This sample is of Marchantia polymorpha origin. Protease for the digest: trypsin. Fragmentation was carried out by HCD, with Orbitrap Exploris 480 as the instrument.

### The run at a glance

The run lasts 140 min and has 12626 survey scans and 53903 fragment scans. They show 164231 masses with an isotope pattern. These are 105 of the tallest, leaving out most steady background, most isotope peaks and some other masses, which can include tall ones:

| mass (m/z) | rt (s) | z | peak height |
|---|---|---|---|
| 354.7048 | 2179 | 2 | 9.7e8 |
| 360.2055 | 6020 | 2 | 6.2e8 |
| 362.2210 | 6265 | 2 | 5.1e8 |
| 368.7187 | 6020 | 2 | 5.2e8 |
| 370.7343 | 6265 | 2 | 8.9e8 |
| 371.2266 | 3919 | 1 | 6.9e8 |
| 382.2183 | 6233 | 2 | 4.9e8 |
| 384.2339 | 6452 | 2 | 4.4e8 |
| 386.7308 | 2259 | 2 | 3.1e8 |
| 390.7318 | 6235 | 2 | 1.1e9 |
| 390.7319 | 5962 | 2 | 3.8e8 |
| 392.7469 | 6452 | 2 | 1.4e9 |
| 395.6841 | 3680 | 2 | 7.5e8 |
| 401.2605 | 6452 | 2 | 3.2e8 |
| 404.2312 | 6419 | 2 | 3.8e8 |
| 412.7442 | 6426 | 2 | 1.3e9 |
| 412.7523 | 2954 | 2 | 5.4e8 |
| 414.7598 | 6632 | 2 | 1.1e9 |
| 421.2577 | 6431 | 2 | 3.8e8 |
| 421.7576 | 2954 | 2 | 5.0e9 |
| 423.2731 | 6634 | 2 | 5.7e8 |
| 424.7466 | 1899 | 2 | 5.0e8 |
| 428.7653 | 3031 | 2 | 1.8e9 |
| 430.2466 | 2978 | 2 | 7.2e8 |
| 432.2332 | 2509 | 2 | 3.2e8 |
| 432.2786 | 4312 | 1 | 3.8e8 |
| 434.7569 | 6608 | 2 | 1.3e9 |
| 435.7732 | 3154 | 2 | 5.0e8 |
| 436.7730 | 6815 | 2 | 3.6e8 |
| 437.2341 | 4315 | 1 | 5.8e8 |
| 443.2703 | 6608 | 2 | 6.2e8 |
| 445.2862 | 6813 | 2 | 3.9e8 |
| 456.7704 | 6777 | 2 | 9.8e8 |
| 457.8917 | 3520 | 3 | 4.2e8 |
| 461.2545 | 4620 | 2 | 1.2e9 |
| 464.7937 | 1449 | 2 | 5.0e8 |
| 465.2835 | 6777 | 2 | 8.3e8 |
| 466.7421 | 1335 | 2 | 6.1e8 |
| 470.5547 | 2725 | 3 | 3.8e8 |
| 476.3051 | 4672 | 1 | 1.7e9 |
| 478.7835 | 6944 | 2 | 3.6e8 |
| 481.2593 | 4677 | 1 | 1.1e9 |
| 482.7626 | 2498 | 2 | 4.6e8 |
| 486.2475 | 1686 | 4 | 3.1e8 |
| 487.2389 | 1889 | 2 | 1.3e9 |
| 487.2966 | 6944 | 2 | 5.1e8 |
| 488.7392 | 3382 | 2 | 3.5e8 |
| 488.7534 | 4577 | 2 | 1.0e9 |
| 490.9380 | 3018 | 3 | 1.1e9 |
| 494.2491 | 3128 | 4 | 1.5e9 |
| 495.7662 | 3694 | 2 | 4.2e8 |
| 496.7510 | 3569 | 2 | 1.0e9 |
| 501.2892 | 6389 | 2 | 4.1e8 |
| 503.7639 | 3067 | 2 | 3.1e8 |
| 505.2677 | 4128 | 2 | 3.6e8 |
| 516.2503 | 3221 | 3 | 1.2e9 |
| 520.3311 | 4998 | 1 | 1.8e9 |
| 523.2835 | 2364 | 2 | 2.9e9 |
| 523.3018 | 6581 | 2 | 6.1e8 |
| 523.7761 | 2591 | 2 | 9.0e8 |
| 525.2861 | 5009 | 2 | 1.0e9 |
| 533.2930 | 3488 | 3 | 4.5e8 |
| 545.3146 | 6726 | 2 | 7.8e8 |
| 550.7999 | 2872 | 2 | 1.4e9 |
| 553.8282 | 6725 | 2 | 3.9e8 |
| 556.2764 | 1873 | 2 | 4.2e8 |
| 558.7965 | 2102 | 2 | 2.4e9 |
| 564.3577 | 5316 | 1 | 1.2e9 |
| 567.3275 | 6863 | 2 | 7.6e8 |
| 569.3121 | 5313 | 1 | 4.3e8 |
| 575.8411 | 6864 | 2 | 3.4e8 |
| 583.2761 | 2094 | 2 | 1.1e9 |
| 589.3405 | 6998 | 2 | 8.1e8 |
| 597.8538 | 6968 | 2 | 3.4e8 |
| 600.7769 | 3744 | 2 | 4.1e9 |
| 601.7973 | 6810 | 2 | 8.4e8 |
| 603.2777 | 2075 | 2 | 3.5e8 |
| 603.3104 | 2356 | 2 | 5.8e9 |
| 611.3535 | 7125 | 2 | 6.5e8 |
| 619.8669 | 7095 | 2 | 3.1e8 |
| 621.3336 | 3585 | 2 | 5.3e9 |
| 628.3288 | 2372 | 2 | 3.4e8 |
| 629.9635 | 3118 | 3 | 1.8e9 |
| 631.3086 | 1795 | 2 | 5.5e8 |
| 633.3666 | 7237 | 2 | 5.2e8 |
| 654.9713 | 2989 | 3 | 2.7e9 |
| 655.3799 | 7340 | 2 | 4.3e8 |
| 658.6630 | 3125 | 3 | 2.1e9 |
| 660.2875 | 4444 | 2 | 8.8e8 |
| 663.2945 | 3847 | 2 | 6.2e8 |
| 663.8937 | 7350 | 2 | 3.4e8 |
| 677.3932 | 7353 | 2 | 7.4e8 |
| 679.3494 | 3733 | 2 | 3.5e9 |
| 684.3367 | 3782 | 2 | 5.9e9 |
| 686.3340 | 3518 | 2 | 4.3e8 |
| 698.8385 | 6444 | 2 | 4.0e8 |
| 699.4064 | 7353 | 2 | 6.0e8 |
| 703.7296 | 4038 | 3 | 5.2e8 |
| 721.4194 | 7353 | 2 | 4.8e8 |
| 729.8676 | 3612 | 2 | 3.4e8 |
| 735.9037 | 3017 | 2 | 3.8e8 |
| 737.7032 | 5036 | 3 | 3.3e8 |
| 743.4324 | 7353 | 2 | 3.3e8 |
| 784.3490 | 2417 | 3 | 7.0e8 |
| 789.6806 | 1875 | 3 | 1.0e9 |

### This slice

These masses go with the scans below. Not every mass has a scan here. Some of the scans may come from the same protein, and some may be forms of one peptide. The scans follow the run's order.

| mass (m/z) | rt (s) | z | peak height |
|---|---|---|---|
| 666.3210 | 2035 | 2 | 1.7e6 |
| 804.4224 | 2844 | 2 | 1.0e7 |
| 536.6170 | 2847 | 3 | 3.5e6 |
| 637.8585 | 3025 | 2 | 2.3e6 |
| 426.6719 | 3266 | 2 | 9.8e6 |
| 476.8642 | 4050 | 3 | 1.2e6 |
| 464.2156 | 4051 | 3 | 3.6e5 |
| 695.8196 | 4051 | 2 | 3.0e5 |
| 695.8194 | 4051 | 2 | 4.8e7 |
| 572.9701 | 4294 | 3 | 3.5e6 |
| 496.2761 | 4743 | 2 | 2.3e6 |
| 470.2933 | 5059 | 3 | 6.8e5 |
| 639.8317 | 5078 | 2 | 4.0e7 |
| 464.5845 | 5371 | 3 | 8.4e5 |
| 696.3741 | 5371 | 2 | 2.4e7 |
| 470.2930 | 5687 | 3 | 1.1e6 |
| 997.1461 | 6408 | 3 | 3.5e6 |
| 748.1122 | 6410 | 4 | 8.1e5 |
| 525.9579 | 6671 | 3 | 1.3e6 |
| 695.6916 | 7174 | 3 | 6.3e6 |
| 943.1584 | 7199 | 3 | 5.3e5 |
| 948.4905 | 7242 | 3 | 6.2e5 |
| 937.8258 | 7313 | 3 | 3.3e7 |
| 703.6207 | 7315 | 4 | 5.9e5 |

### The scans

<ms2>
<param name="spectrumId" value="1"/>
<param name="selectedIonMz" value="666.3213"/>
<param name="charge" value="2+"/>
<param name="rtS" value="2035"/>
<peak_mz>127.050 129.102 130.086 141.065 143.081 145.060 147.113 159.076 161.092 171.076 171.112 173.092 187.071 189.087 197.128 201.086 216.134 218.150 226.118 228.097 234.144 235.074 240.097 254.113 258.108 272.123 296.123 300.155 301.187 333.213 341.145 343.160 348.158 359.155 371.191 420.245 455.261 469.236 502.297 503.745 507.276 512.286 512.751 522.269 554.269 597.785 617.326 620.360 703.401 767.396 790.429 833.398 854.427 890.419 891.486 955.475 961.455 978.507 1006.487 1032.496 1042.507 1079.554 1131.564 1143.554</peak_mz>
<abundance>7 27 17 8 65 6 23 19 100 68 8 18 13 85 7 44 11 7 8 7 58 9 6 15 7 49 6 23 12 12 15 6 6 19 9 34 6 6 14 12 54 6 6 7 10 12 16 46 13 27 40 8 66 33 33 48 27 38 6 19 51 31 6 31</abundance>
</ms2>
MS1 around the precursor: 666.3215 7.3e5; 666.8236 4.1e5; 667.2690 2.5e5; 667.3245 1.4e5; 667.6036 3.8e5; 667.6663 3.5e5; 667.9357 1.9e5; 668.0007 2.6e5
Peak labels: y_1 +K (147.113) | y_2 +S (234.144) | y_3 +V (333.213) | y_4 +S (420.245) | y_5 +S (507.276) | y_6 +L (620.360) | y_7 +M[+15.9949] (767.396) | y_8 +S (854.427) | y_9 +T (955.475) | y_10 +S (1042.507) | y_11 +T (1143.554) | b_2 +TS (189.087) | y_1-H2O (129.102) | y_1-NH3 (130.086) | y_2-H2O (216.134) | y_7-CH4SO (703.401) | y_8-CH4SO (790.429) | y_9-H2O++ (469.236) | y_10-CH4SO (978.507) | y_10-H2O++ (512.751) | y_11-CH4SO (1079.554) | b_2-H2O (171.076) | b_3-H2O (272.123) | b_4-H2O (359.155) | a_2 (161.092) | int(SM[+15.9949]) (235.074) | int(SM[+15.9949]L) (348.158)
Peptide matches:
  TSTSTSM[+15.9949]LSSVSK (99%)

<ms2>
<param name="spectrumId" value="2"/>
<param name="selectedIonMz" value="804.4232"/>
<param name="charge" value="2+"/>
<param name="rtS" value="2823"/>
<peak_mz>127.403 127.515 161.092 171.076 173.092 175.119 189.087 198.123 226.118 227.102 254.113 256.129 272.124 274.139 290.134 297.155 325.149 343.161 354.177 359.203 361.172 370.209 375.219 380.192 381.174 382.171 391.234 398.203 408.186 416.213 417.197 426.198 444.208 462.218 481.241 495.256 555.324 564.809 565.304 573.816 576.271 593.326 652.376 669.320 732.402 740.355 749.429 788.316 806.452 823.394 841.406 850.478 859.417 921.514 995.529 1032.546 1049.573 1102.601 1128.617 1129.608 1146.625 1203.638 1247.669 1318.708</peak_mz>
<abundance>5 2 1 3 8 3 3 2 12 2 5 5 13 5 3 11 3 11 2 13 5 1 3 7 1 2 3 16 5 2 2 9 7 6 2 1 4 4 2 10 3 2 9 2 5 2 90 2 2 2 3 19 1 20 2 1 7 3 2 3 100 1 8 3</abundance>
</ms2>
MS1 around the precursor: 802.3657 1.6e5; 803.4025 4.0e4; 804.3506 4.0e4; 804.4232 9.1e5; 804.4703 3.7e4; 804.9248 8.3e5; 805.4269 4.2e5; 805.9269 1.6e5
Peak labels: y_1 +R (175.119) | y_3 +PS (359.203) | y_5 +PV (555.324) | y_6 +P (652.376) | y_7 +P (749.429) | y_8 +T (850.478) | y_9 +A (921.514) | y_10 +Q (1049.573) | y_11 +P (1146.625) | y_11++ (573.816) | y_12 +T (1247.669) | y_13 +A (1318.708) | b_2 +ST (189.087) | b_3 +T (290.134) | b_4 +A (361.172) | b_5 +T (462.218) | b_9 (859.417) | y_7-NH3 (732.402) | y_10-NH3 (1032.546) | y_11-H2O (1128.617) | y_11-NH3 (1129.608) | y_11-H2O++ (564.809) | y_11-NH3++ (565.304) | b_2-H2O (171.076) | b_3-H2O (272.124) | b_4-H2O (343.161) | b_5-H2O (444.208) | b_7-H2O (669.320) | b_8-H2O (740.355) | b_9-H2O (841.406) | a_2 (161.092) | int(TA) (173.092) | int(PQ-CO) (198.123) | int(PQ) (226.118) | int(TTA-H2O) (256.129) | int(TTA) (274.139) | int(PQA) (297.155) | int(PPPV) (391.234) | int(ATPQ) (398.203) | int(PQATP) (495.256)
Peptide matches:
  STTATPQATPPPVPSR (99%)

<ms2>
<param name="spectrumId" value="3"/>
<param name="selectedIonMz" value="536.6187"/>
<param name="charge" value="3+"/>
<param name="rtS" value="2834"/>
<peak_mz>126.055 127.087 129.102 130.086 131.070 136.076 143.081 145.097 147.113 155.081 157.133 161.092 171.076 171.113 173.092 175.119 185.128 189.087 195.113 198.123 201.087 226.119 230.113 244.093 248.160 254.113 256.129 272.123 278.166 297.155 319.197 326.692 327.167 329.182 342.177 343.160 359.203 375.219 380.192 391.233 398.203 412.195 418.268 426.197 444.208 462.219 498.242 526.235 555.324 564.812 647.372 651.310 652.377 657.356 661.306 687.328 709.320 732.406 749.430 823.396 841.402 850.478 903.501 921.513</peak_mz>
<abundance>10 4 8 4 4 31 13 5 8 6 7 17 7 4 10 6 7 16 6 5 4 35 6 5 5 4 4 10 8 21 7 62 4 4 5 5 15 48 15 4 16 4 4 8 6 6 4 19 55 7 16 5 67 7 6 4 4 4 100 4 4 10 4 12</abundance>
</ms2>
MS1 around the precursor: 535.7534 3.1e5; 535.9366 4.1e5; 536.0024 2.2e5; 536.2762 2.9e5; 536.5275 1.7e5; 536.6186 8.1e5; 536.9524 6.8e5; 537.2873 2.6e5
Same neutral mass as scan 2, at another charge and at about the same time. Shared peaks include that scan's b_5, y_1, y_3, y_5, y_6, y_7, y_8 and y_9.
Peak labels: y_1 +R (175.119) | y_3 +PS (359.203) | y_5 +PV (555.324) | y_5++ (278.166) | y_6 +P (652.377) | y_6++ (326.692) | y_7 +P (749.430) | y_7++ (375.219) | y_8 +T (850.478) | y_9 +A (921.513) | b_2 +ST (189.087) | b_5 +TAT (462.219) | b_7 +PQ (687.328) | y_3-NH3 (342.177) | y_7-NH3 (732.406) | y_9-H2O (903.501) | y_11-H2O++ (564.812) | b_2-H2O (171.076) | b_3-H2O (272.123) | b_4-H2O (343.160) | b_5-H2O (444.208) | b_9-H2O (841.402) | a_2 (161.092) | int(TA-CO) (145.097) | int(TA-H2O) (155.081) | int(TA) (173.092) | int(PP) (195.113) | int(PQ-CO) (198.123) | int(PQ) (226.119) | int(PQA) (297.155) | int(TPQ) (327.167) | int(PPPV) (391.233) | int(ATPQ) (398.203)
Peptide matches:
  STTATPQATPPPVPSR (99%)

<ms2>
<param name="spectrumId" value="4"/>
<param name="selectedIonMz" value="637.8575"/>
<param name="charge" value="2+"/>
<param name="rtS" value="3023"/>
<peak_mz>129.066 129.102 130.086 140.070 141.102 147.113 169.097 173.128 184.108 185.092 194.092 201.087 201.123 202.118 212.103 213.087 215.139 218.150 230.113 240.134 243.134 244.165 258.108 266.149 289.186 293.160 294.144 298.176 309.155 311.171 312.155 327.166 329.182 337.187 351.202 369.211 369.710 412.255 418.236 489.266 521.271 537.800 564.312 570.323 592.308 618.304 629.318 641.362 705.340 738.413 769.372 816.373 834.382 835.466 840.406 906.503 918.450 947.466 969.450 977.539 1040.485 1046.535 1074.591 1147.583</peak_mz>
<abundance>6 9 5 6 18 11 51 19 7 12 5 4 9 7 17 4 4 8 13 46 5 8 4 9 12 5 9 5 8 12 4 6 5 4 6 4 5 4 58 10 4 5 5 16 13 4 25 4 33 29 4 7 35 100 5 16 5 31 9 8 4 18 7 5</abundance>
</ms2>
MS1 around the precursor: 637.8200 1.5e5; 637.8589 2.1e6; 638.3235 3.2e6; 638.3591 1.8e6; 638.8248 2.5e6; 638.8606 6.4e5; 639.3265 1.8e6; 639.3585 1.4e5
Peak labels: y_1 +K (147.113) | y_2 +P (244.165) | y_6 (570.323) | y_7 +A (641.362) | y_8 +P (738.413) | y_8++ (369.710) | y_9 +P (835.466) | y_9++ (418.236) | y_10 +A (906.503) | y_11 +A (977.539) | y_12 +P (1074.591) | y_12++ (537.800) | b_2 +SL (201.123) | b_3 +P (298.176) | b_4 +A (369.211) | y_1-H2O (129.102) | y_1-NH3 (130.086) | b_4-H2O (351.202) | a_2 (173.128) | int(ASA-H2O) (212.103) | int(ASA) (230.113) | int(PAA) (240.134) | int(APP) (266.149) | int(APAS) (327.166) | int(PAAP) (337.187) | int(PPAPAS) (521.271)
Peptide matches:
  SLPAAPPAPASAPK (99%)

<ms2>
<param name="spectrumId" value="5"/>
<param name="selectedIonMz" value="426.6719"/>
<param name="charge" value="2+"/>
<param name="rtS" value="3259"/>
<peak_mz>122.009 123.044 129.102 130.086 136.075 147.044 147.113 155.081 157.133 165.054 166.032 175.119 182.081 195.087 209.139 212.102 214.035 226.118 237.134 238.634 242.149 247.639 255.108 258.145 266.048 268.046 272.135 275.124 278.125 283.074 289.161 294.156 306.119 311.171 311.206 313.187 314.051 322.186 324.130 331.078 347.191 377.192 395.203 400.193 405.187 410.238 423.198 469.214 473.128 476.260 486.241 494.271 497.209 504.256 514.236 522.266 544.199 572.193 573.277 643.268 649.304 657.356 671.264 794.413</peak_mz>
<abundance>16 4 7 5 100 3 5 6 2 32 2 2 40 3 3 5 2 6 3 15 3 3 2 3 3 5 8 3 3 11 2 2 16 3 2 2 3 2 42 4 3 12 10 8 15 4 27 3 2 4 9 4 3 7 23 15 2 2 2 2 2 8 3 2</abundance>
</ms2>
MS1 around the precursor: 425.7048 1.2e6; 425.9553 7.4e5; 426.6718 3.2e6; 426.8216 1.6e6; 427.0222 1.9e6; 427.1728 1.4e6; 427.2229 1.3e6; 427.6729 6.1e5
Peak labels: y_1 +Y (182.081) | y_2 +C[+45.9877] (331.078) | b_3 +EGH (324.130) | b_4 +V (423.198) | b_4++ (212.102) | b_5 +V (522.266) | b_6 +C[+45.9877] (671.264) | b_3-H2O (306.119) | b_4-H2O (405.187) | b_5-H2O (504.256) | a_4 (395.203) | a_5 (494.271) | a_6 (643.268) | int(GH) (195.087) | int(HV-CO) (209.139) | int(HV) (237.134) | int(GHV) (294.156) | imm. Y (136.075)
Peptide matches:
  EGHVVC[+45.9877]Y (85%)
  something else (15%)

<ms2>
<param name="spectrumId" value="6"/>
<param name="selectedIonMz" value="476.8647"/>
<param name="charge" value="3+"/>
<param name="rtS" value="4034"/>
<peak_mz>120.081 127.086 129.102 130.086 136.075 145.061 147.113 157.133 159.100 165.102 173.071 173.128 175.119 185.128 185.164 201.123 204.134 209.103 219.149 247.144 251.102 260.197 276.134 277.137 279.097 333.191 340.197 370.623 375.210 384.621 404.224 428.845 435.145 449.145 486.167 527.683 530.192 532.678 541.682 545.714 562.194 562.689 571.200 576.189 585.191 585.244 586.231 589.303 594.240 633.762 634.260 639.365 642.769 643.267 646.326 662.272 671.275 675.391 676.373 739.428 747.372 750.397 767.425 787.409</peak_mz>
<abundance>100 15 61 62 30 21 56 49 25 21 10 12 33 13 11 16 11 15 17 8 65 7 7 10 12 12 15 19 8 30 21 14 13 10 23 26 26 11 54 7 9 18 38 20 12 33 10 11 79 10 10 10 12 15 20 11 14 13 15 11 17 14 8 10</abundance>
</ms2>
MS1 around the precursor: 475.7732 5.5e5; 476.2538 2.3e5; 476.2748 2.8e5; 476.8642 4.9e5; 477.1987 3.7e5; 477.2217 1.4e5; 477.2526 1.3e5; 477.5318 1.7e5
Peak labels: y_1 +K (147.113) | y_2 +I (260.197) | y_9++ (545.714) | y_10++ +P (594.240) | y_11++ +P (642.769) | y_11+++ (428.845) | y_12++ +G (671.275) | b_2 +SG (145.061) | y_1-H2O (129.102) | y_1-NH3 (130.086) | y_11-H2O++ (633.762) | y_12-H2O++ (662.272) | y_11-H2O++ M+1 (634.260) | y_11++ M+1 (643.267)
Peptide matches:
  SGPPLC[+45.9877]EEGQSIK + a calcium ion in place of two protons (+37.947 Da) (site open) (90%)

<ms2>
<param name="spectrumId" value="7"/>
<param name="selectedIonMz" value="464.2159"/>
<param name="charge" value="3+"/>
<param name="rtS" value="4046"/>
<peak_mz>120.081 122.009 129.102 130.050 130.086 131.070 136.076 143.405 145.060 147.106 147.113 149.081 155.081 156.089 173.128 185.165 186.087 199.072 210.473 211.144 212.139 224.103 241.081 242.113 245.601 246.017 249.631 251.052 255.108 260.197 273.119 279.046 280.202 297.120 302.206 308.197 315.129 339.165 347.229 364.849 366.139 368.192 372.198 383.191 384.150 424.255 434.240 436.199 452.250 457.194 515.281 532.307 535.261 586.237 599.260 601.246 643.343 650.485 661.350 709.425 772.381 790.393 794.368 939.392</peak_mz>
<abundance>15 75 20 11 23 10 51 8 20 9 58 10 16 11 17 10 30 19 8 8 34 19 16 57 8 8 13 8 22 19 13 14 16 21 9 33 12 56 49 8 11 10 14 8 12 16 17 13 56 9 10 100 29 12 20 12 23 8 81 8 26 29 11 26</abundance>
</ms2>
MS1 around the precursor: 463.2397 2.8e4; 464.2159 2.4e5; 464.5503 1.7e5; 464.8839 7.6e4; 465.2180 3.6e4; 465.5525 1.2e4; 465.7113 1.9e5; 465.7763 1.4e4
Against scan 6, this peptide measures about 37.95 Da lighter. The peaks in common include that scan's b_2, y_1 and y_2.
Peak labels: y_1 +K (147.113) | y_2 +I (260.197) | y_3 +S (347.229) | y_5 +GQ (532.307) | y_6 +E (661.350) | y_7 +E (790.393) | y_8 +C[+45.9877] (939.392) | b_2 +SG (145.060) | b_3 +P (242.113) | b_4 +P (339.165) | b_5 +L (452.250) | b_6 +C[+45.9877] (601.246) | y_1-H2O (129.102) | y_1-NH3 (130.086) | y_5-NH3 (515.281) | y_6-H2O (643.343) | y_7-H2O (772.381) | b_3-H2O (224.103) | b_5-H2O (434.240) | a_5 (424.255) | int(GP) (155.081) | int(GQ) (186.087) | int(PL) (211.144) | int(C[+45.9877]E-CO) (251.052) | int(GQS-H2O) (255.108) | int(GQS) (273.119) | int(C[+45.9877]E) (279.046) | int(EGQ-H2O) (297.120) | int(PPL) (308.197) | int(EGQ) (315.129) | int(PPLC[+45.9877]) (457.194) | int(PPLC[+45.9877]E) (586.237)
Peptide matches:
  SGPPLC[+45.9877]EEGQSIK (99%)

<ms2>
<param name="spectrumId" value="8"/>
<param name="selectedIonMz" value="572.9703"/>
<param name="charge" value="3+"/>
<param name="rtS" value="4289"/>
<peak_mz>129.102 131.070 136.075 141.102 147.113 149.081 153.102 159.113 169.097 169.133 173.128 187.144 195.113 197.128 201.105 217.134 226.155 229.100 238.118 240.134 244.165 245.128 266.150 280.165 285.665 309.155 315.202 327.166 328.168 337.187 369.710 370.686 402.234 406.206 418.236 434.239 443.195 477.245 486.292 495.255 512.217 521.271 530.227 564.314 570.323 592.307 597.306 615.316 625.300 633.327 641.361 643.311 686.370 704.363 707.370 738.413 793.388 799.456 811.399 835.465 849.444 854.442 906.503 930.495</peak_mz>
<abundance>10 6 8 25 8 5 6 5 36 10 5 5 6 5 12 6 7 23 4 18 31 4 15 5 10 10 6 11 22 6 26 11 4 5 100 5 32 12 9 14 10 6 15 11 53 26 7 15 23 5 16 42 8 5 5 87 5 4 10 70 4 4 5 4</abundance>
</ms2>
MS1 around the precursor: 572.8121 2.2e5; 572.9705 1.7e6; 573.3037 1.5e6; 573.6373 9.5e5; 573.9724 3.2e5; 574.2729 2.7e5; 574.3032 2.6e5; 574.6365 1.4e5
Compared with scan 4, the neutral mass is about 442.19 Da heavier. Recurring here: scan 4's y_2, y_6, y_7, y_8, y_8++, y_9, y_9++ and y_10. Moved by the same mass: scan 4's b_2 to 643.311 (b_6 here), b_4 to 811.399 (b_8 here).
Peak labels: y_1 +K (147.113) | y_2 +P (244.165) | y_3 +A (315.202) | y_4 +S (402.234) | y_6 +PA (570.323) | y_6++ (285.665) | y_7 +A (641.361) | y_8 +P (738.413) | y_8++ (369.710) | y_9 +P (835.465) | y_9++ (418.236) | y_10 +A (906.503) | b_2 +PM (229.100) | b_3 +V (328.168) | b_4 +D (443.195) | b_5 +S (530.227) | b_6 +L (643.311) | b_8 +PA (811.399) | y_1-H2O (129.102) | y_2-H2O (226.155) | y_15-H2O++ (686.370) | b_5-H2O (512.217) | b_6-H2O (625.300) | b_8-H2O (793.388) | a_2 (201.105) | a_6 (615.316) | int(PA-CO) (141.102) | int(PA) (169.097) | int(PP) (195.113) | int(PAA) (240.134) | int(APP) (266.150) | int(APAS) (327.166) | int(PAAP) (337.187) | int(PAAPP) (434.239) | int(PAPASA) (495.255) | int(PPAPAS) (521.271)
Peptide matches:
  PMVDSLPAAPPAPASAPK (99%)

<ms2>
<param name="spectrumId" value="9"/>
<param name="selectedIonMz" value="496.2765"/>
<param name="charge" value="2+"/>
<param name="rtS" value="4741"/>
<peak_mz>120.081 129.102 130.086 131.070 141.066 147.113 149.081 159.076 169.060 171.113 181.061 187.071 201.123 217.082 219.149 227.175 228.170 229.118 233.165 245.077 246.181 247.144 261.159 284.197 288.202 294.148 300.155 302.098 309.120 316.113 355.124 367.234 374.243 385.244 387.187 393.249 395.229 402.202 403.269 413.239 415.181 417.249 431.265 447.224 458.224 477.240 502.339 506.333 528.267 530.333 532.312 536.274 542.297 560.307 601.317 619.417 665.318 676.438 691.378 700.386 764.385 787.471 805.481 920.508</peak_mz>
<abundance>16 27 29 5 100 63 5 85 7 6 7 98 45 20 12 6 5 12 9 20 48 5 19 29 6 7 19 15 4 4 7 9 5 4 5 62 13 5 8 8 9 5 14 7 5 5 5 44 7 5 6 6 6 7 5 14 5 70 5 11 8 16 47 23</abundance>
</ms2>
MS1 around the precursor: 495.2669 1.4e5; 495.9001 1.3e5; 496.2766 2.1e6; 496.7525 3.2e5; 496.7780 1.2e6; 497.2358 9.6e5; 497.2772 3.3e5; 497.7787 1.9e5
Peak labels: y_1 +K (147.113) | y_2 +V (246.181) | y_3 +F (393.249) | y_4 +L (506.333) | y_5 +L (619.417) | y_6 +G (676.438) | y_7 +E (805.481) | y_8 +D (920.508) | b_2 +AD (187.071) | b_3 +E (316.113) | y_1-H2O (129.102) | y_1-NH3 (130.086) | y_2-H2O (228.170) | y_7-H2O (787.471) | b_2-H2O (169.060) | b_4-H2O (355.124) | a_2 (159.076) | int(GL) (171.113) | int(DE-CO) (217.082) | int(FV-CO) (219.149) | int(LL) (227.175) | int(LF-CO) (233.165) | int(DE) (245.077) | int(FV) (247.144) | int(LF) (261.159) | int(GLL) (284.197) | int(EGL) (300.155) | int(DEG) (302.098) | int(LLF) (374.243) | int(EGLL) (413.239) | int(DEGL) (415.181) | int(GLLF) (431.265) | imm. F (120.081)
Peptide matches:
  ADEGLLFVK (99%)

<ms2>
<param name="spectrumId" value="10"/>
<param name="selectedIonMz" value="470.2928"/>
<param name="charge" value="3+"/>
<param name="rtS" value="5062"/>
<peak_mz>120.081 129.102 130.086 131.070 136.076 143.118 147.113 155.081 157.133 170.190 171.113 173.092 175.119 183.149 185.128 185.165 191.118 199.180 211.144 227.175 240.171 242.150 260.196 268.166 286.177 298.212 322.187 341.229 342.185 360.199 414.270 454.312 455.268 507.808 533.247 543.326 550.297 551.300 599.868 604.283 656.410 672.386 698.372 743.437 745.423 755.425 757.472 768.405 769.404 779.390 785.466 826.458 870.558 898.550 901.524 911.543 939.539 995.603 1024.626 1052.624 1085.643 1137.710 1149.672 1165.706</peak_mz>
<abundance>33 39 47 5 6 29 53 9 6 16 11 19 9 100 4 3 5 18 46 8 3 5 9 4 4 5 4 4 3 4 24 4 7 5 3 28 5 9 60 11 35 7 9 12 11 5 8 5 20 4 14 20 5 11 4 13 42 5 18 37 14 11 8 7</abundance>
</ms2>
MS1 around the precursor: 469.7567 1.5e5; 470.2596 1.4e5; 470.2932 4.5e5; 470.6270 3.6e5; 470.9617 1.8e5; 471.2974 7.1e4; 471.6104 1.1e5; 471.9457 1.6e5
Peak labels: y_1 +K (147.113) | y_2 +I (260.196) | y_4 +PG (414.270) | y_7 +PSF (745.423) | y_8 +R (901.524) | y_9++ +I (507.808) | y_10 +A (1085.643) | y_10++ (543.326) | y_11++ +I (599.868) | y_12++ +L (656.410) | b_2 +PL (211.144) | b_9 (995.603) | b_11 +PG (1149.672) | y_1-H2O (129.102) | y_1-NH3 (130.086) | a_2 (183.149) | int(GI-CO) (143.118) | int(PG) (155.081) | int(IA-CO) (157.133) | int(GI) (171.113) | int(IA) (185.128) | int(LI-CO) (199.180) | int(LI) (227.175) | int(PGI) (268.166) | int(LIA) (298.212) | int(AIR) (341.229) | int(IAIR) (454.312) | imm. F (120.081)
Peptide matches:
  PLIAIRPSFPGIK (99%)

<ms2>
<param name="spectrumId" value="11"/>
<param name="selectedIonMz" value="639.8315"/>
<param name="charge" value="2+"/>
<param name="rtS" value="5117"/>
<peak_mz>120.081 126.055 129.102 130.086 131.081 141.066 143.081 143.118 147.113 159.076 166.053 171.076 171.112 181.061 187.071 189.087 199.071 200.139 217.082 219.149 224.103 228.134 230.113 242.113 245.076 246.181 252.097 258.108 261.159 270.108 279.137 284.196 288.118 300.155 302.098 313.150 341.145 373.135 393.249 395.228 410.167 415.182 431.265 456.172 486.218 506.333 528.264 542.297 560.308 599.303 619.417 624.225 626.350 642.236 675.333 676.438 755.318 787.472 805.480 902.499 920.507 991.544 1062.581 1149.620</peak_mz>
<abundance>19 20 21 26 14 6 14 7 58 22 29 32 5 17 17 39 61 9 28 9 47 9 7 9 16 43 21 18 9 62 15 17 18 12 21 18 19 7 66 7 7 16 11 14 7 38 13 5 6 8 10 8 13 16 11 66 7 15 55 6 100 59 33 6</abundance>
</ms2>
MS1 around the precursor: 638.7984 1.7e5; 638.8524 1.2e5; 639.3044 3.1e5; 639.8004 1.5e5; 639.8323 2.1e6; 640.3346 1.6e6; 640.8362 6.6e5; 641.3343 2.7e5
Compared with scan 9, this peptide measures about 287.11 Da heavier. The peaks in common include that scan's y_1, y_2, y_3, y_4, y_5, y_6, y_7 and y_8.
Peak labels: y_1 +K (147.113) | y_2 +V (246.181) | y_3 +F (393.249) | y_4 +L (506.333) | y_5 +L (619.417) | y_6 +G (676.438) | y_7 +E (805.480) | y_8 +D (920.507) | y_9 +A (991.544) | y_10 +A (1062.581) | y_11 +S (1149.620) | b_2 +ES (217.082) | b_3 +A (288.118) | y_1-H2O (129.102) | y_1-NH3 (130.086) | y_7-H2O (787.472) | y_8-H2O (902.499) | b_2-H2O (199.071) | b_3-H2O (270.108) | b_4-H2O (341.145) | b_5-H2O (456.172) | b_7-H2O (642.236) | b_8-H2O (755.318) | a_2 (189.087) | int(SA-CO) (131.081) | int(SA-H2O) (141.066) | int(AA) (143.081) | int(GL-CO) (143.118) | int(SA) (159.076) | int(GL) (171.112) | int(AD) (187.071) | int(SAA) (230.113) | int(DE) (245.076) | int(AAD) (258.108) | int(LF) (261.159) | int(GLL) (284.196) | int(EGL) (300.155) | int(DEG) (302.098) | int(ADEG) (373.135) | int(DEGL) (415.182) | int(GLLF) (431.265) | imm. F (120.081)
Peptide matches:
  ESAADEGLLFVK (99%)

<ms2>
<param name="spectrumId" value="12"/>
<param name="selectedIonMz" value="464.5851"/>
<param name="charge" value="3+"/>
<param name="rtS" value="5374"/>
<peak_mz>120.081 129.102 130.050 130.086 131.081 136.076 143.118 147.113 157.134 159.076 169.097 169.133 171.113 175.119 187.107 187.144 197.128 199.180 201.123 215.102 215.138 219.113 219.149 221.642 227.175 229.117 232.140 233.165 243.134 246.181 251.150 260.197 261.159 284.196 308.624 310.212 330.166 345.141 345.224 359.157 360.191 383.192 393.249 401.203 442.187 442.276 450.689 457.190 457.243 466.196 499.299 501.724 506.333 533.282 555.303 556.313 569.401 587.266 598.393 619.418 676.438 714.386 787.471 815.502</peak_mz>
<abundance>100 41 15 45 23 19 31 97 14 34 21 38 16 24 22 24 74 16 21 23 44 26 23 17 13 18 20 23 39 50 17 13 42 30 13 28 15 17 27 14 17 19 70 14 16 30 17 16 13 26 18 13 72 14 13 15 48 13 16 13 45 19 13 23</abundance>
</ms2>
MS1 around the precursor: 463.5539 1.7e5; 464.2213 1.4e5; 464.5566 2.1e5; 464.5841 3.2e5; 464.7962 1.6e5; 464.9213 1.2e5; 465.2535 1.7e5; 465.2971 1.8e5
Relative to scan 11, this peptide measures about 113.09 Da heavier. Recurring here: that scan's y_1, y_2, y_3, y_4, y_5 and y_6. Moved by the same mass: that scan's b_2 to 330.166 (b_3 here), b_3 to 401.203 (b_4 here).
Peak labels: y_1 +K (147.113) | y_2 +V (246.181) | y_3 +F (393.249) | y_3++ (197.128) | y_4 +L (506.333) | y_5 +L (619.418) | y_5++ (310.212) | y_6 +G (676.438) | b_2 +LE (243.134) | b_3 +S (330.166) | b_4 +A (401.203) | b_6 +AD (587.266) | y_1-H2O (129.102) | y_1-NH3 (130.086) | y_7-H2O (787.471) | b_4-H2O (383.192) | a_2 (215.138) | int(SA-CO) (131.081) | int(GL-CO) (143.118) | int(SA) (159.076) | int(GL) (171.113) | int(LL-CO) (199.180) | int(LL) (227.175) | int(LF-CO) (233.165) | int(LF) (261.159) | int(GLL) (284.196) | int(SAAD) (345.141) | int(ESAA) (359.157) | imm. F (120.081)
Peptide matches:
  LESAADEGLLFVK (99%)

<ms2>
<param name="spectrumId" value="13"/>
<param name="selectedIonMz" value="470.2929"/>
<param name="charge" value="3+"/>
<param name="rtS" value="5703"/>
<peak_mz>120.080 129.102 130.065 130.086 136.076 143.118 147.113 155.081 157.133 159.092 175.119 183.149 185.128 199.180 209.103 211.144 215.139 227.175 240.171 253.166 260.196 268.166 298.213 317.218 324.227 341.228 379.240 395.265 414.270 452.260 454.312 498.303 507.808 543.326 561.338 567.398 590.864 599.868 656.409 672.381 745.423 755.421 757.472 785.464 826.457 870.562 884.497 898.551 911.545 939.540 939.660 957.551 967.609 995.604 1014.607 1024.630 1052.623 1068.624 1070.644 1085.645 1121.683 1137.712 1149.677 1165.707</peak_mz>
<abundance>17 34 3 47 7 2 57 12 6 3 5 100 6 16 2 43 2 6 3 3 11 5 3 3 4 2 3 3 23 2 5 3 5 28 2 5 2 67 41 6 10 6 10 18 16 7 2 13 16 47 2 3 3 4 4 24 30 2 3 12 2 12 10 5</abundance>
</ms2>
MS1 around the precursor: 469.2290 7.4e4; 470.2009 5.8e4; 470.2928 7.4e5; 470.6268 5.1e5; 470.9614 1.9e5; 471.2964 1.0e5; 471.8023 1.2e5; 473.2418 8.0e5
The same precursor as scan 10, but 11 min later. The peaks in common include that scan's y_2, y_4, y_7, y_9++, y_10, y_10++, y_11++ and y_12++.
Peak labels: y_1 +K (147.113) | y_2 +I (260.196) | y_3 +G (317.218) | y_4 +P (414.270) | y_5 +F (561.338) | y_7 +PS (745.423) | y_9 +IR (1014.607) | y_9++ (507.808) | y_10 +A (1085.645) | y_10++ (543.326) | y_11++ +I (599.868) | y_12++ +L (656.409) | b_2 +PL (211.144) | b_3 +I (324.227) | b_4 +A (395.265) | b_9 (995.604) | b_9++ (498.303) | b_11 +PG (1149.677) | y_1-H2O (129.102) | y_1-NH3 (130.086) | y_8-NH3 (884.497) | y_10-NH3 (1068.624) | y_11-H2O++ (590.864) | a_2 (183.149) | a_9 (967.609) | a_11 (1121.683) | int(PG) (155.081) | int(IA-CO) (157.133) | int(IA) (185.128) | int(LI-CO) (199.180) | int(LI) (227.175) | int(PGI) (268.166) | int(LIA) (298.213) | int(AIR) (341.228) | int(IAIR) (454.312) | imm. F (120.080)
Peptide matches:
  PLIAIRPSFPGIK (99%)

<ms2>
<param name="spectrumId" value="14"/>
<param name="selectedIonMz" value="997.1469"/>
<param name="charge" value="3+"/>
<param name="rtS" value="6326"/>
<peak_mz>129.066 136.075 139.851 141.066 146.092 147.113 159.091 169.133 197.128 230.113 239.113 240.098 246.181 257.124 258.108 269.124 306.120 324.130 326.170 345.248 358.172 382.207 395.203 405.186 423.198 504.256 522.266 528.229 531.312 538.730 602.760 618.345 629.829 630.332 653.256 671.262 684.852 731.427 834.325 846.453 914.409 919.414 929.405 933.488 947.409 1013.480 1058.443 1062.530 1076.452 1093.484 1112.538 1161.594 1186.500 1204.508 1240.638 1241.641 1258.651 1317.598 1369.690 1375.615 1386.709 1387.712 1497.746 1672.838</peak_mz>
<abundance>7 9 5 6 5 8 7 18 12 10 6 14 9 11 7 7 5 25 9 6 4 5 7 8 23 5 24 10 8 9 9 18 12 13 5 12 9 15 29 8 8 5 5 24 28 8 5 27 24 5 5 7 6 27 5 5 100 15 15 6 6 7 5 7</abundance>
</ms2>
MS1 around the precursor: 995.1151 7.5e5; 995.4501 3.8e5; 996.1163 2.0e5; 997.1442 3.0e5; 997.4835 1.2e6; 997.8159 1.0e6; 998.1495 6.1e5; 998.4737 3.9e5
Relative to scan 5, the neutral mass is about 2137.09 Da heavier. Shared peaks include that scan's b_3, b_4, b_5 and b_6.
Peak labels: y_1 +K (147.113) | y_2 +V (246.181) | y_3 +V (345.248) | y_5 +GE (531.312) | y_6 +S (618.345) | y_7 +I (731.427) | y_8 +D (846.453) | y_9 +S (933.488) | y_10 +E (1062.530) | y_11 +V (1161.594) | y_12 +P (1258.651) | y_12++ (629.829) | y_13 +Q (1386.709) | y_16 +GTQ (1672.838) | b_3 +EGH (324.130) | b_4 +V (423.198) | b_5 +V (522.266) | b_6 +C[+45.9877] (671.262) | b_7 +Y (834.325) | b_8 +L (947.409) | b_9 +E (1076.452) | b_9++ (538.730) | b_10 +Q (1204.508) | b_10++ (602.760) | b_11 +L (1317.598) | y_12-H2O (1240.638) | y_13-NH3 (1369.690) | y_13-H2O++ (684.852) | y_14-NH3 (1497.746) | b_3-H2O (306.120) | b_4-H2O (405.186) | b_5-H2O (504.256) | b_6-H2O (653.256) | b_8-H2O (929.405) | b_9-H2O (1058.443) | b_10-H2O (1186.500) | a_4 (395.203) | a_8 (919.414) | int(PV-CO) (169.133) | int(PV) (197.128) | int(TQ) (230.113) | int(EQ-H2O) (240.098) | int(QQ) (257.124) | int(EQ) (258.108) | int(PVE) (326.170) | int(TQQ) (358.172) | int(PVESD) (528.229) | imm. Y (136.075) | y_12++ M+1 (630.332) | y_12-H2O M+1 (1241.641) | y_13 M+1 (1387.712)
Peptide matches:
  EGHVVC[+45.9877]YLEQLGTQQPVESDISGEVVK (99%)

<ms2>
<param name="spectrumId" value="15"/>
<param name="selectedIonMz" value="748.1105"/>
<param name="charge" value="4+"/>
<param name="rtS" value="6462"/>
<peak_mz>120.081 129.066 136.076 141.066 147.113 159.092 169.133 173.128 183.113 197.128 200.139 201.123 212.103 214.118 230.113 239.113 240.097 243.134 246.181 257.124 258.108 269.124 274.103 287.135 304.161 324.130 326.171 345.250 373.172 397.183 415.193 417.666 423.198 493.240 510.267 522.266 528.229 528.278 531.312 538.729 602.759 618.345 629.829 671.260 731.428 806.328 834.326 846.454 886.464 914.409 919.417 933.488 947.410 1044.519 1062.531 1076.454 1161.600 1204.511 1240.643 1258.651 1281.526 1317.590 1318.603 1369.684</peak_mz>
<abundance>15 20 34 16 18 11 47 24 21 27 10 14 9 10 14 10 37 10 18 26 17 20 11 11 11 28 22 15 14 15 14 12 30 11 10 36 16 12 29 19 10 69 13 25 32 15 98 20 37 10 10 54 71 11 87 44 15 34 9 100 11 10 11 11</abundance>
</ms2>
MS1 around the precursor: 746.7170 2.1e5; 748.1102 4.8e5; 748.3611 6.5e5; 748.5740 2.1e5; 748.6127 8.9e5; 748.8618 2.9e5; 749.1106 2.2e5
The same neutral mass as scan 14, at another charge, but 2 min later. The peaks in common include that scan's y_6, y_7, y_8, y_9, y_10, y_11, y_12 and y_12++.
Peak labels: y_1 +K (147.113) | y_2 +V (246.181) | y_3 +V (345.250) | y_3++ (173.128) | y_5 +GE (531.312) | y_6 +S (618.345) | y_7 +I (731.428) | y_8 +D (846.454) | y_9 +S (933.488) | y_10 +E (1062.531) | y_11 +V (1161.600) | y_12 +P (1258.651) | y_12++ (629.829) | b_3 +EGH (324.130) | b_4 +V (423.198) | b_4++ (212.103) | b_5 +V (522.266) | b_6 +C[+45.9877] (671.260) | b_7 +Y (834.326) | b_7++ (417.666) | b_8 +L (947.410) | b_9 +E (1076.454) | b_9++ (538.729) | b_10 +Q (1204.511) | b_10++ (602.759) | b_11 +L (1317.590) | y_10-H2O (1044.519) | y_12-H2O (1240.643) | y_13-NH3 (1369.684) | a_7 (806.328) | a_8 (919.417) | int(PV-CO) (169.133) | int(IS-H2O) (183.113) | int(PV) (197.128) | int(IS) (201.123) | int(TQ) (230.113) | int(EQ-H2O) (240.097) | int(LE) (243.134) | int(QQ) (257.124) | int(EQ) (258.108) | int(GTQ-H2O) (269.124) | int(SGE) (274.103) | int(GTQ) (287.135) | int(PVE) (326.171) | int(DISG) (373.172) | int(GTQQ) (415.193) | int(PVESD) (528.229) | imm. Y (136.076) | b_11 M+1 (1318.603)
Peptide matches:
  EGHVVC[+45.9877]YLEQLGTQQPVESDISGEVVK (90%)
  GEHVVC[+45.9877]YLEQLGTQQPVESDISGEVVK (5%)
The order of two neighbouring residues is in doubt.

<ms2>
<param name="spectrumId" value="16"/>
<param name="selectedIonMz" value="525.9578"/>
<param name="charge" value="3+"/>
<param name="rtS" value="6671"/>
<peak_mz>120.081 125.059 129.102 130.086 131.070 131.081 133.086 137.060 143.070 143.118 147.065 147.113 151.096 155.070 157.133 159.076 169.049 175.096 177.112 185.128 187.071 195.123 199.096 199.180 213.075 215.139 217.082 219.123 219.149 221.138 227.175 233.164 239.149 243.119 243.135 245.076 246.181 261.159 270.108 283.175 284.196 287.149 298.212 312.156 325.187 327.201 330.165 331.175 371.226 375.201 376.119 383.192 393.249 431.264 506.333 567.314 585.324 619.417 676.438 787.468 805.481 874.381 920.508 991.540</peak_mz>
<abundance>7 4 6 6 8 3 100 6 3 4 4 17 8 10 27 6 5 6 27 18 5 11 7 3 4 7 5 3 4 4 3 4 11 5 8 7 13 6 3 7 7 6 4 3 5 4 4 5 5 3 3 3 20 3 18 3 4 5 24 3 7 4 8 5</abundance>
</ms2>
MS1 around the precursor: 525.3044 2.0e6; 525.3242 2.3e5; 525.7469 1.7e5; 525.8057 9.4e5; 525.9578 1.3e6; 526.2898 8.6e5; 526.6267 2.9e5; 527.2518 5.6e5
Compared with scan 12, this peptide measures about 184.12 Da heavier. Shared peaks include scan 12's y_1, y_2, y_3, y_4, y_5 and y_6. Moved by the same mass: that scan's b_4 to 585.324 (b_6 here).
Peak labels: y_1 +K (147.113) | y_2 +V (246.181) | y_3 +F (393.249) | y_4 +L (506.333) | y_5 +L (619.417) | y_6 +G (676.438) | y_7 +E (805.481) | y_8 +D (920.508) | y_9 +A (991.540) | b_2 +AL (185.128) | b_3 +L (298.212) | b_6 +ESA (585.324) | y_1-H2O (129.102) | y_1-NH3 (130.086) | y_7-H2O (787.468) | b_6-H2O (567.314) | a_2 (157.133) | int(GLL) (284.196) | int(LES-H2O) (312.156) | int(LES) (330.165) | int(GLLF) (431.264) | imm. F (120.081)
Peptide matches:
  ALLESAADEGLLFVK (99%)

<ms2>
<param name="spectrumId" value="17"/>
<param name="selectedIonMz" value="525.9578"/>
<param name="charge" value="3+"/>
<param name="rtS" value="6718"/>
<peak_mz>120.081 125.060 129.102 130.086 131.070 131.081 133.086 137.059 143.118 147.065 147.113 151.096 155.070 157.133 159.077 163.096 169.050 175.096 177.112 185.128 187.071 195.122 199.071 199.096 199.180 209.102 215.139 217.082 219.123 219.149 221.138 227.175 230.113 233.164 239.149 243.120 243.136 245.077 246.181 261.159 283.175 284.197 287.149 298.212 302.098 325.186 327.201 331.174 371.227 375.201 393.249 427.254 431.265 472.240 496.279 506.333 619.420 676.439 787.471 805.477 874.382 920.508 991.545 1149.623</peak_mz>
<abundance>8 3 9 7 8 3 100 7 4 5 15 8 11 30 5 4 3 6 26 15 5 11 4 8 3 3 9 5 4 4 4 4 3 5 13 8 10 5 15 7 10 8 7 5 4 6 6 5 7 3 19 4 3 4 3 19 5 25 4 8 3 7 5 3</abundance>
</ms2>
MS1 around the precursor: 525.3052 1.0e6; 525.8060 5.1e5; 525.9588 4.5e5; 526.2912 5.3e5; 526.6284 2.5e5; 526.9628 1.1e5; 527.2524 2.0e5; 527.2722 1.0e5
The same precursor as scan 16. Shared peaks include that scan's y_2, y_3, y_4, y_5, y_6, y_7, y_8 and y_9.
Peak labels: y_1 +K (147.113) | y_2 +V (246.181) | y_3 +F (393.249) | y_4 +L (506.333) | y_5 +L (619.420) | y_6 +G (676.439) | y_7 +E (805.477) | y_8 +D (920.508) | y_9 +A (991.545) | y_9++ (496.279) | y_11 +SA (1149.623) | b_2 +AL (185.128) | b_3 +L (298.212) | b_4 +E (427.254) | y_1-H2O (129.102) | y_1-NH3 (130.086) | y_7-H2O (787.471) | a_2 (157.133) | int(SAA) (230.113) | int(GLL) (284.197) | int(DEG) (302.098) | int(GLLF) (431.265) | imm. F (120.081)
Peptide matches:
  ALLESAADEGLLFVK (99%)

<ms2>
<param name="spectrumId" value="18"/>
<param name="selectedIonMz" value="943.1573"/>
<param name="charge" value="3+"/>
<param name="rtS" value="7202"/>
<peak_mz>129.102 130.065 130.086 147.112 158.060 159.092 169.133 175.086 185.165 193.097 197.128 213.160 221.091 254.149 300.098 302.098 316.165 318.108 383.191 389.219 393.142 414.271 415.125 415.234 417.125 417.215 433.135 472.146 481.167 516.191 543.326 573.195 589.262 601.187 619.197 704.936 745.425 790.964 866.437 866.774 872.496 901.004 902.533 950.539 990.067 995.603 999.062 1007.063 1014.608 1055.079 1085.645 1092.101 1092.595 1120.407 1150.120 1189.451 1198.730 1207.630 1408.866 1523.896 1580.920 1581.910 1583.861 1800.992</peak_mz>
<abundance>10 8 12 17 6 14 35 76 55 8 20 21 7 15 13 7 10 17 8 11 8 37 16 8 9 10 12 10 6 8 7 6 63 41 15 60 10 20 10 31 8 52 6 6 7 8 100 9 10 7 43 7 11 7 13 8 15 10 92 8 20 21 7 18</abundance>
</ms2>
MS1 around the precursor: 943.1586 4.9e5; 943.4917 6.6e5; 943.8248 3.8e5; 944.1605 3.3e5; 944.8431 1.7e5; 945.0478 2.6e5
Relative to scan 13, this peptide measures about 1418.59 Da heavier. Recurring here: scan 13's y_1, y_4, y_7, y_9, y_10 and y_10++.
Peak labels: y_1 +K (147.112) | y_4 +PGI (414.271) | y_7 +PSF (745.425) | y_9 +IR (1014.608) | y_10 +A (1085.645) | y_10++ (543.326) | y_11 +I (1198.730) | y_13 +PL (1408.866) | y_13++ (704.936) | y_14 +D (1523.896) | y_15 +G (1580.920) | y_15++ (790.964) | y_16++ +Y (872.496) | y_17 +G (1800.992) | y_17++ (901.004) | y_18++ +V (950.539) | y_19++ +P (999.062) | y_21++ +GE (1092.101) | b_2 +VL (213.160) | b_3 +W[+15.9949] (415.234) | y_1-H2O (129.102) | y_1-NH3 (130.086) | y_19-H2O++ (990.067) | y_20-NH3++ (1055.079) | a_2 (185.165) | int(PV-CO) (169.133) | int(GY-CO) (193.097) | int(PV) (197.128) | int(GY) (221.091) | int(PVG) (254.149) | int(DGE) (302.098) | int(LW[+15.9949]) (316.165) | int(W[+15.9949]D) (318.108) | int(GEPV) (383.191) | int(GYGD) (393.142) | int(DDGE) (417.125) | int(PVGY) (417.215) | int(W[+15.9949]DD) (433.135) | int(PVGYGD) (589.262) | imm. W (159.092) | y_21++ M+1 (1092.595) | y_15 M+1 (1581.910)
Peptide matches:
  VLW[+15.9949]DDGEPVGYGDPLIAIRPSFPGIK (90%)

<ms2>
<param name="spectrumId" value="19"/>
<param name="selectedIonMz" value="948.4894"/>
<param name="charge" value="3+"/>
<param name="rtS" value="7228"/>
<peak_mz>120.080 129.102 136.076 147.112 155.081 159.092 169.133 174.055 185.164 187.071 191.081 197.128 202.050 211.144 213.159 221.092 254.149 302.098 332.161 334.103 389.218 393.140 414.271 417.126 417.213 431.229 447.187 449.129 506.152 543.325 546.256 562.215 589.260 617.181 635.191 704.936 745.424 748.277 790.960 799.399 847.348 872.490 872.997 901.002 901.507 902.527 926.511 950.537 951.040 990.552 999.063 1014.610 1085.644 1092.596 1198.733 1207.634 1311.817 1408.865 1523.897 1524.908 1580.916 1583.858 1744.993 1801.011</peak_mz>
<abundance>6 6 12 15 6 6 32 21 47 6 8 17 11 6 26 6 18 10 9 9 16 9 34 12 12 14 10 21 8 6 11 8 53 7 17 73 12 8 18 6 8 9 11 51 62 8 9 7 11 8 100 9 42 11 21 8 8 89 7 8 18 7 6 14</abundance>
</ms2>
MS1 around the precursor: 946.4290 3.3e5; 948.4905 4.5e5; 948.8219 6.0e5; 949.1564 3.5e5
Relative to scan 18, this peptide measures about 16.00 Da heavier. Shared peaks include scan 18's y_14, y_15, y_15++, y_16++, y_17, y_17++, y_18++ and y_19++. Shifted by that mass: that scan's b_3 to 431.229.
Peak labels: y_1 +K (147.112) | y_4 +PGI (414.271) | y_7 +PSF (745.424) | y_9 +IR (1014.610) | y_10 +A (1085.644) | y_10++ (543.325) | y_11 +I (1198.733) | y_12 +L (1311.817) | y_13 +P (1408.865) | y_13++ (704.936) | y_14 +D (1523.897) | y_15 +G (1580.916) | y_15++ (790.960) | y_16++ +Y (872.490) | y_17 +G (1801.011) | y_17++ (901.002) | y_18++ +V (950.537) | y_19++ +P (999.063) | b_2 +VL (213.159) | b_3 +W[+31.9898] (431.229) | b_4 +D (546.256) | b_7 +DGE (847.348) | y_1-H2O (129.102) | y_19-NH3++ (990.552) | a_2 (185.164) | int(PG) (155.081) | int(PV-CO) (169.133) | int(GE) (187.071) | int(PV) (197.128) | int(PL) (211.144) | int(GY) (221.092) | int(PVG) (254.149) | int(DGE) (302.098) | int(LW[+31.9898]) (332.161) | int(W[+31.9898]D) (334.103) | int(GYGD) (393.140) | int(DDGE) (417.126) | int(PVGY) (417.213) | int(LW[+31.9898]D) (447.187) | int(W[+31.9898]DD) (449.129) | int(W[+31.9898]DDG) (506.152) | int(LW[+31.9898]DD) (562.215) | int(PVGYGD) (589.260) | imm. F (120.080) | imm. Y (136.076) | imm. W (159.092) | y_16++ M+1 (872.997) | y_17++ M+1 (901.507) | y_18++ M+1 (951.040) | y_14 M+1 (1524.908)
Peptide matches:
  VLW[+31.9898]DDGEPVGYGDPLIAIRPSFPGIK (90%)

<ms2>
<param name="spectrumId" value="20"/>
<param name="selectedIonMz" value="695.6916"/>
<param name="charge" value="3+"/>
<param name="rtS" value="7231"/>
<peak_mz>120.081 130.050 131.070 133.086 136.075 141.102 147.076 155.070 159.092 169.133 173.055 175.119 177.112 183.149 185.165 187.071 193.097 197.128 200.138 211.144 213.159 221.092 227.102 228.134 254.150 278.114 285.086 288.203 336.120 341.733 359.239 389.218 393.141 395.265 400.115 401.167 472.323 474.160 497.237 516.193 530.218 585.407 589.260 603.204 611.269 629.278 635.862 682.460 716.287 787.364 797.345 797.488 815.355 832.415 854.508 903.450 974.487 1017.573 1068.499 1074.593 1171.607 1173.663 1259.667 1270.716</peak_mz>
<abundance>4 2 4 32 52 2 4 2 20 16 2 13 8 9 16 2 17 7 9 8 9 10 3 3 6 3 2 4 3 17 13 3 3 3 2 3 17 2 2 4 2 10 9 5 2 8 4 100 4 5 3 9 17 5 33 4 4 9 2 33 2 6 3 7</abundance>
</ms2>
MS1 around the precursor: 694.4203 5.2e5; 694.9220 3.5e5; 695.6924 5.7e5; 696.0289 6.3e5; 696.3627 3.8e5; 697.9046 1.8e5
Peak labels: y_1 +R (175.119) | y_2 +I (288.203) | y_3 +A (359.239) | y_4 +I (472.323) | y_5 +L (585.407) | y_6 +P (682.460) | y_6++ (341.733) | y_7 +D (797.488) | y_8 +G (854.508) | y_9 +Y (1017.573) | y_10 +G (1074.593) | y_11 +V (1173.663) | y_12 +P (1270.716) | y_12++ (635.862) | b_2 +VL (213.159) | b_7 (815.355) | b_10 +PVG (1068.499) | b_7-H2O (797.345) | a_2 (185.165) | a_7 (787.364) | int(PV-CO) (169.133) | int(DG) (173.055) | int(PL-CO) (183.149) | int(GE) (187.071) | int(GY-CO) (193.097) | int(PV) (197.128) | int(PL) (211.144) | int(GY) (221.092) | int(EP) (227.102) | int(PVG) (254.150) | int(GYG) (278.114) | int(YGD) (336.120) | int(GYGD) (393.141) | int(PLIA) (395.265) | int(WDDG) (474.160) | int(PVGYGD) (589.260) | imm. Y (136.075) | imm. W (159.092)
Peptide matches:
  VLWDDGEPVGYGDPLIAIR (99%)

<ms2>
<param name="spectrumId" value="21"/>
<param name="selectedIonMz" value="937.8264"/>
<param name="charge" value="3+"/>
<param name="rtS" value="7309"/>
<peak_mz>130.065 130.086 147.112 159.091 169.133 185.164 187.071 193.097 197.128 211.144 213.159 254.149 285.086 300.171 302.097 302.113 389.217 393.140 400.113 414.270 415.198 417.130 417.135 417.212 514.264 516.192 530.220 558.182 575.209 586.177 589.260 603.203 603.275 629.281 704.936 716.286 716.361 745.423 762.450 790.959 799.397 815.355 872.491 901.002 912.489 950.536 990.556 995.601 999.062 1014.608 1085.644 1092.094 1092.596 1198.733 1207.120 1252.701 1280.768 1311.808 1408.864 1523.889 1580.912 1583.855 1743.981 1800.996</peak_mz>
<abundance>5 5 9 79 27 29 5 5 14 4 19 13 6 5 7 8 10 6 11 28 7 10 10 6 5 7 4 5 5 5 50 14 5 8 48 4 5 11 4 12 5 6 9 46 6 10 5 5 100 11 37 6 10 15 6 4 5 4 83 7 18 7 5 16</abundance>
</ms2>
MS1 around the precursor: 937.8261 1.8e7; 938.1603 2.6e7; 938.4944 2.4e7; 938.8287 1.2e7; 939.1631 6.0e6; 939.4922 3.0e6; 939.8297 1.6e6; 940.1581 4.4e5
Compared with scan 18, this peptide measures about 15.99 Da lighter. The peaks in common include that scan's y_15, y_15++, y_16++, y_17, y_17++, y_18++, y_19++ and y_21++.
Peak labels: y_1 +K (147.112) | y_4 +PGI (414.270) | y_7 +PSF (745.423) | y_9 +IR (1014.608) | y_10 +A (1085.644) | y_11 +I (1198.733) | y_12 +L (1311.808) | y_13 +P (1408.864) | y_13++ (704.936) | y_14 +D (1523.889) | y_14++ (762.450) | y_15 +G (1580.912) | y_15++ (790.959) | y_16 +Y (1743.981) | y_16++ (872.491) | y_17 +G (1800.996) | y_17++ (901.002) | y_18++ +V (950.536) | y_19++ +P (999.062) | y_21++ +GE (1092.094) | y_23++ +DD (1207.120) | b_2 +VL (213.159) | b_4 +WD (514.264) | b_7 +DGE (815.355) | y_1-NH3 (130.086) | y_19-NH3++ (990.556) | a_2 (185.164) | int(PV-CO) (169.133) | int(GE) (187.071) | int(PV) (197.128) | int(PL) (211.144) | int(PVG) (254.149) | int(LW) (300.171) | int(DGE) (302.097) | int(WD) (302.113) | int(GYGD) (393.140) | int(LWD) (415.198) | int(PVGY) (417.212) | int(LWDD) (530.220) | int(PVGYGD) (589.260) | imm. W (159.091) | y_21++ M+1 (1092.596)
Peptide matches:
  VLWDDGEPVGYGDPLIAIRPSFPGIK (99%)

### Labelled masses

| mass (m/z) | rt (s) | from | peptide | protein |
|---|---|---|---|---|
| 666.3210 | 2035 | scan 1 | TSTSTSM[+15.9949]LSSVSK | Lipoyl-binding domain-containing protein (A0A176W7L6) |
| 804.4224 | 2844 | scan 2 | STTATPQATPPPVPSR | Lipoyl-binding domain-containing protein (A0A176W7L6) |
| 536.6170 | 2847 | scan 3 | STTATPQATPPPVPSR | Lipoyl-binding domain-containing protein (A0A176W7L6) |
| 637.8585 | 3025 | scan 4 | SLPAAPPAPASAPK | Lipoyl-binding domain-containing protein (A0A176W7L6) |
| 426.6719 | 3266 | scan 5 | EGHVVC[+45.9877]Y | Lipoyl-binding domain-containing protein (A0A176W7L6) |
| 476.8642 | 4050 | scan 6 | SGPPLC[+45.9877]EEGQSIK, carrying a calcium ion in place of two protons (+37.947 Da) at an undetermined site | Lipoyl-binding domain-containing protein (A0A176W7L6) |
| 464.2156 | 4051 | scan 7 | SGPPLC[+45.9877]EEGQSIK | Lipoyl-binding domain-containing protein (A0A176W7L6) |
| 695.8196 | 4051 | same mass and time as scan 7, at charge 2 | SGPPLC[+45.9877]EEGQSIK | Lipoyl-binding domain-containing protein (A0A176W7L6) |
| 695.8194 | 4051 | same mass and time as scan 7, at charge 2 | SGPPLC[+45.9877]EEGQSIK | Lipoyl-binding domain-containing protein (A0A176W7L6) |
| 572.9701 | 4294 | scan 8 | PMVDSLPAAPPAPASAPK | Lipoyl-binding domain-containing protein (A0A176W7L6) |
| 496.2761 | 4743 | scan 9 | ADEGLLFVK | Lipoyl-binding domain-containing protein (A0A176W7L6) |
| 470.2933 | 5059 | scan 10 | PLIAIRPSFPGIK | Lipoyl-binding domain-containing protein (A0A176W7L6) |
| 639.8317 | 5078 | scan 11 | ESAADEGLLFVK | Lipoyl-binding domain-containing protein (A0A176W7L6) |
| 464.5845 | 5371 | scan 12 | LESAADEGLLFVK | Lipoyl-binding domain-containing protein (A0A176W7L6) |
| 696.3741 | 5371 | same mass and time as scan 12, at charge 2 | LESAADEGLLFVK | Lipoyl-binding domain-containing protein (A0A176W7L6) |
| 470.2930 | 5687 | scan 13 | PLIAIRPSFPGIK | Lipoyl-binding domain-containing protein (A0A176W7L6) |
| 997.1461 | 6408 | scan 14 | EGHVVC[+45.9877]YLEQLGTQQPVESDISGEVVK | Lipoyl-binding domain-containing protein (A0A176W7L6) |
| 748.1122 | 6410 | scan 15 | EGHVVC[+45.9877]YLEQLGTQQPVESDISGEVVK | Lipoyl-binding domain-containing protein (A0A176W7L6) |
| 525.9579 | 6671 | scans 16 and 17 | ALLESAADEGLLFVK | Lipoyl-binding domain-containing protein (A0A176W7L6) |
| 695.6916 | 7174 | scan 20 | VLWDDGEPVGYGDPLIAIR | Lipoyl-binding domain-containing protein (A0A176W7L6) |
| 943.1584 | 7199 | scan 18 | VLW[+15.9949]DDGEPVGYGDPLIAIRPSFPGIK | Lipoyl-binding domain-containing protein (A0A176W7L6) |
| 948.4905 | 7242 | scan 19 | VLW[+31.9898]DDGEPVGYGDPLIAIRPSFPGIK | Lipoyl-binding domain-containing protein (A0A176W7L6) |
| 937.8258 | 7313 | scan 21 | VLWDDGEPVGYGDPLIAIRPSFPGIK | Lipoyl-binding domain-containing protein (A0A176W7L6) |
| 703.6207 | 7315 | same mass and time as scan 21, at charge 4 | VLWDDGEPVGYGDPLIAIRPSFPGIK | Lipoyl-binding domain-containing protein (A0A176W7L6) |

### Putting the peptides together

- Scans 1, 2, 3, 4, 5, 6, 7, 8, 9, 10, 11, 12, 13, 14, 15, 16, 17, 18, 19, 20 and 21: 14 peptides of Lipoyl-binding domain-containing protein (AXG93_1335s1120, A0A176W7L6). These scans cover residues 149-195, 202-216 and 233-298 of its 301 residues.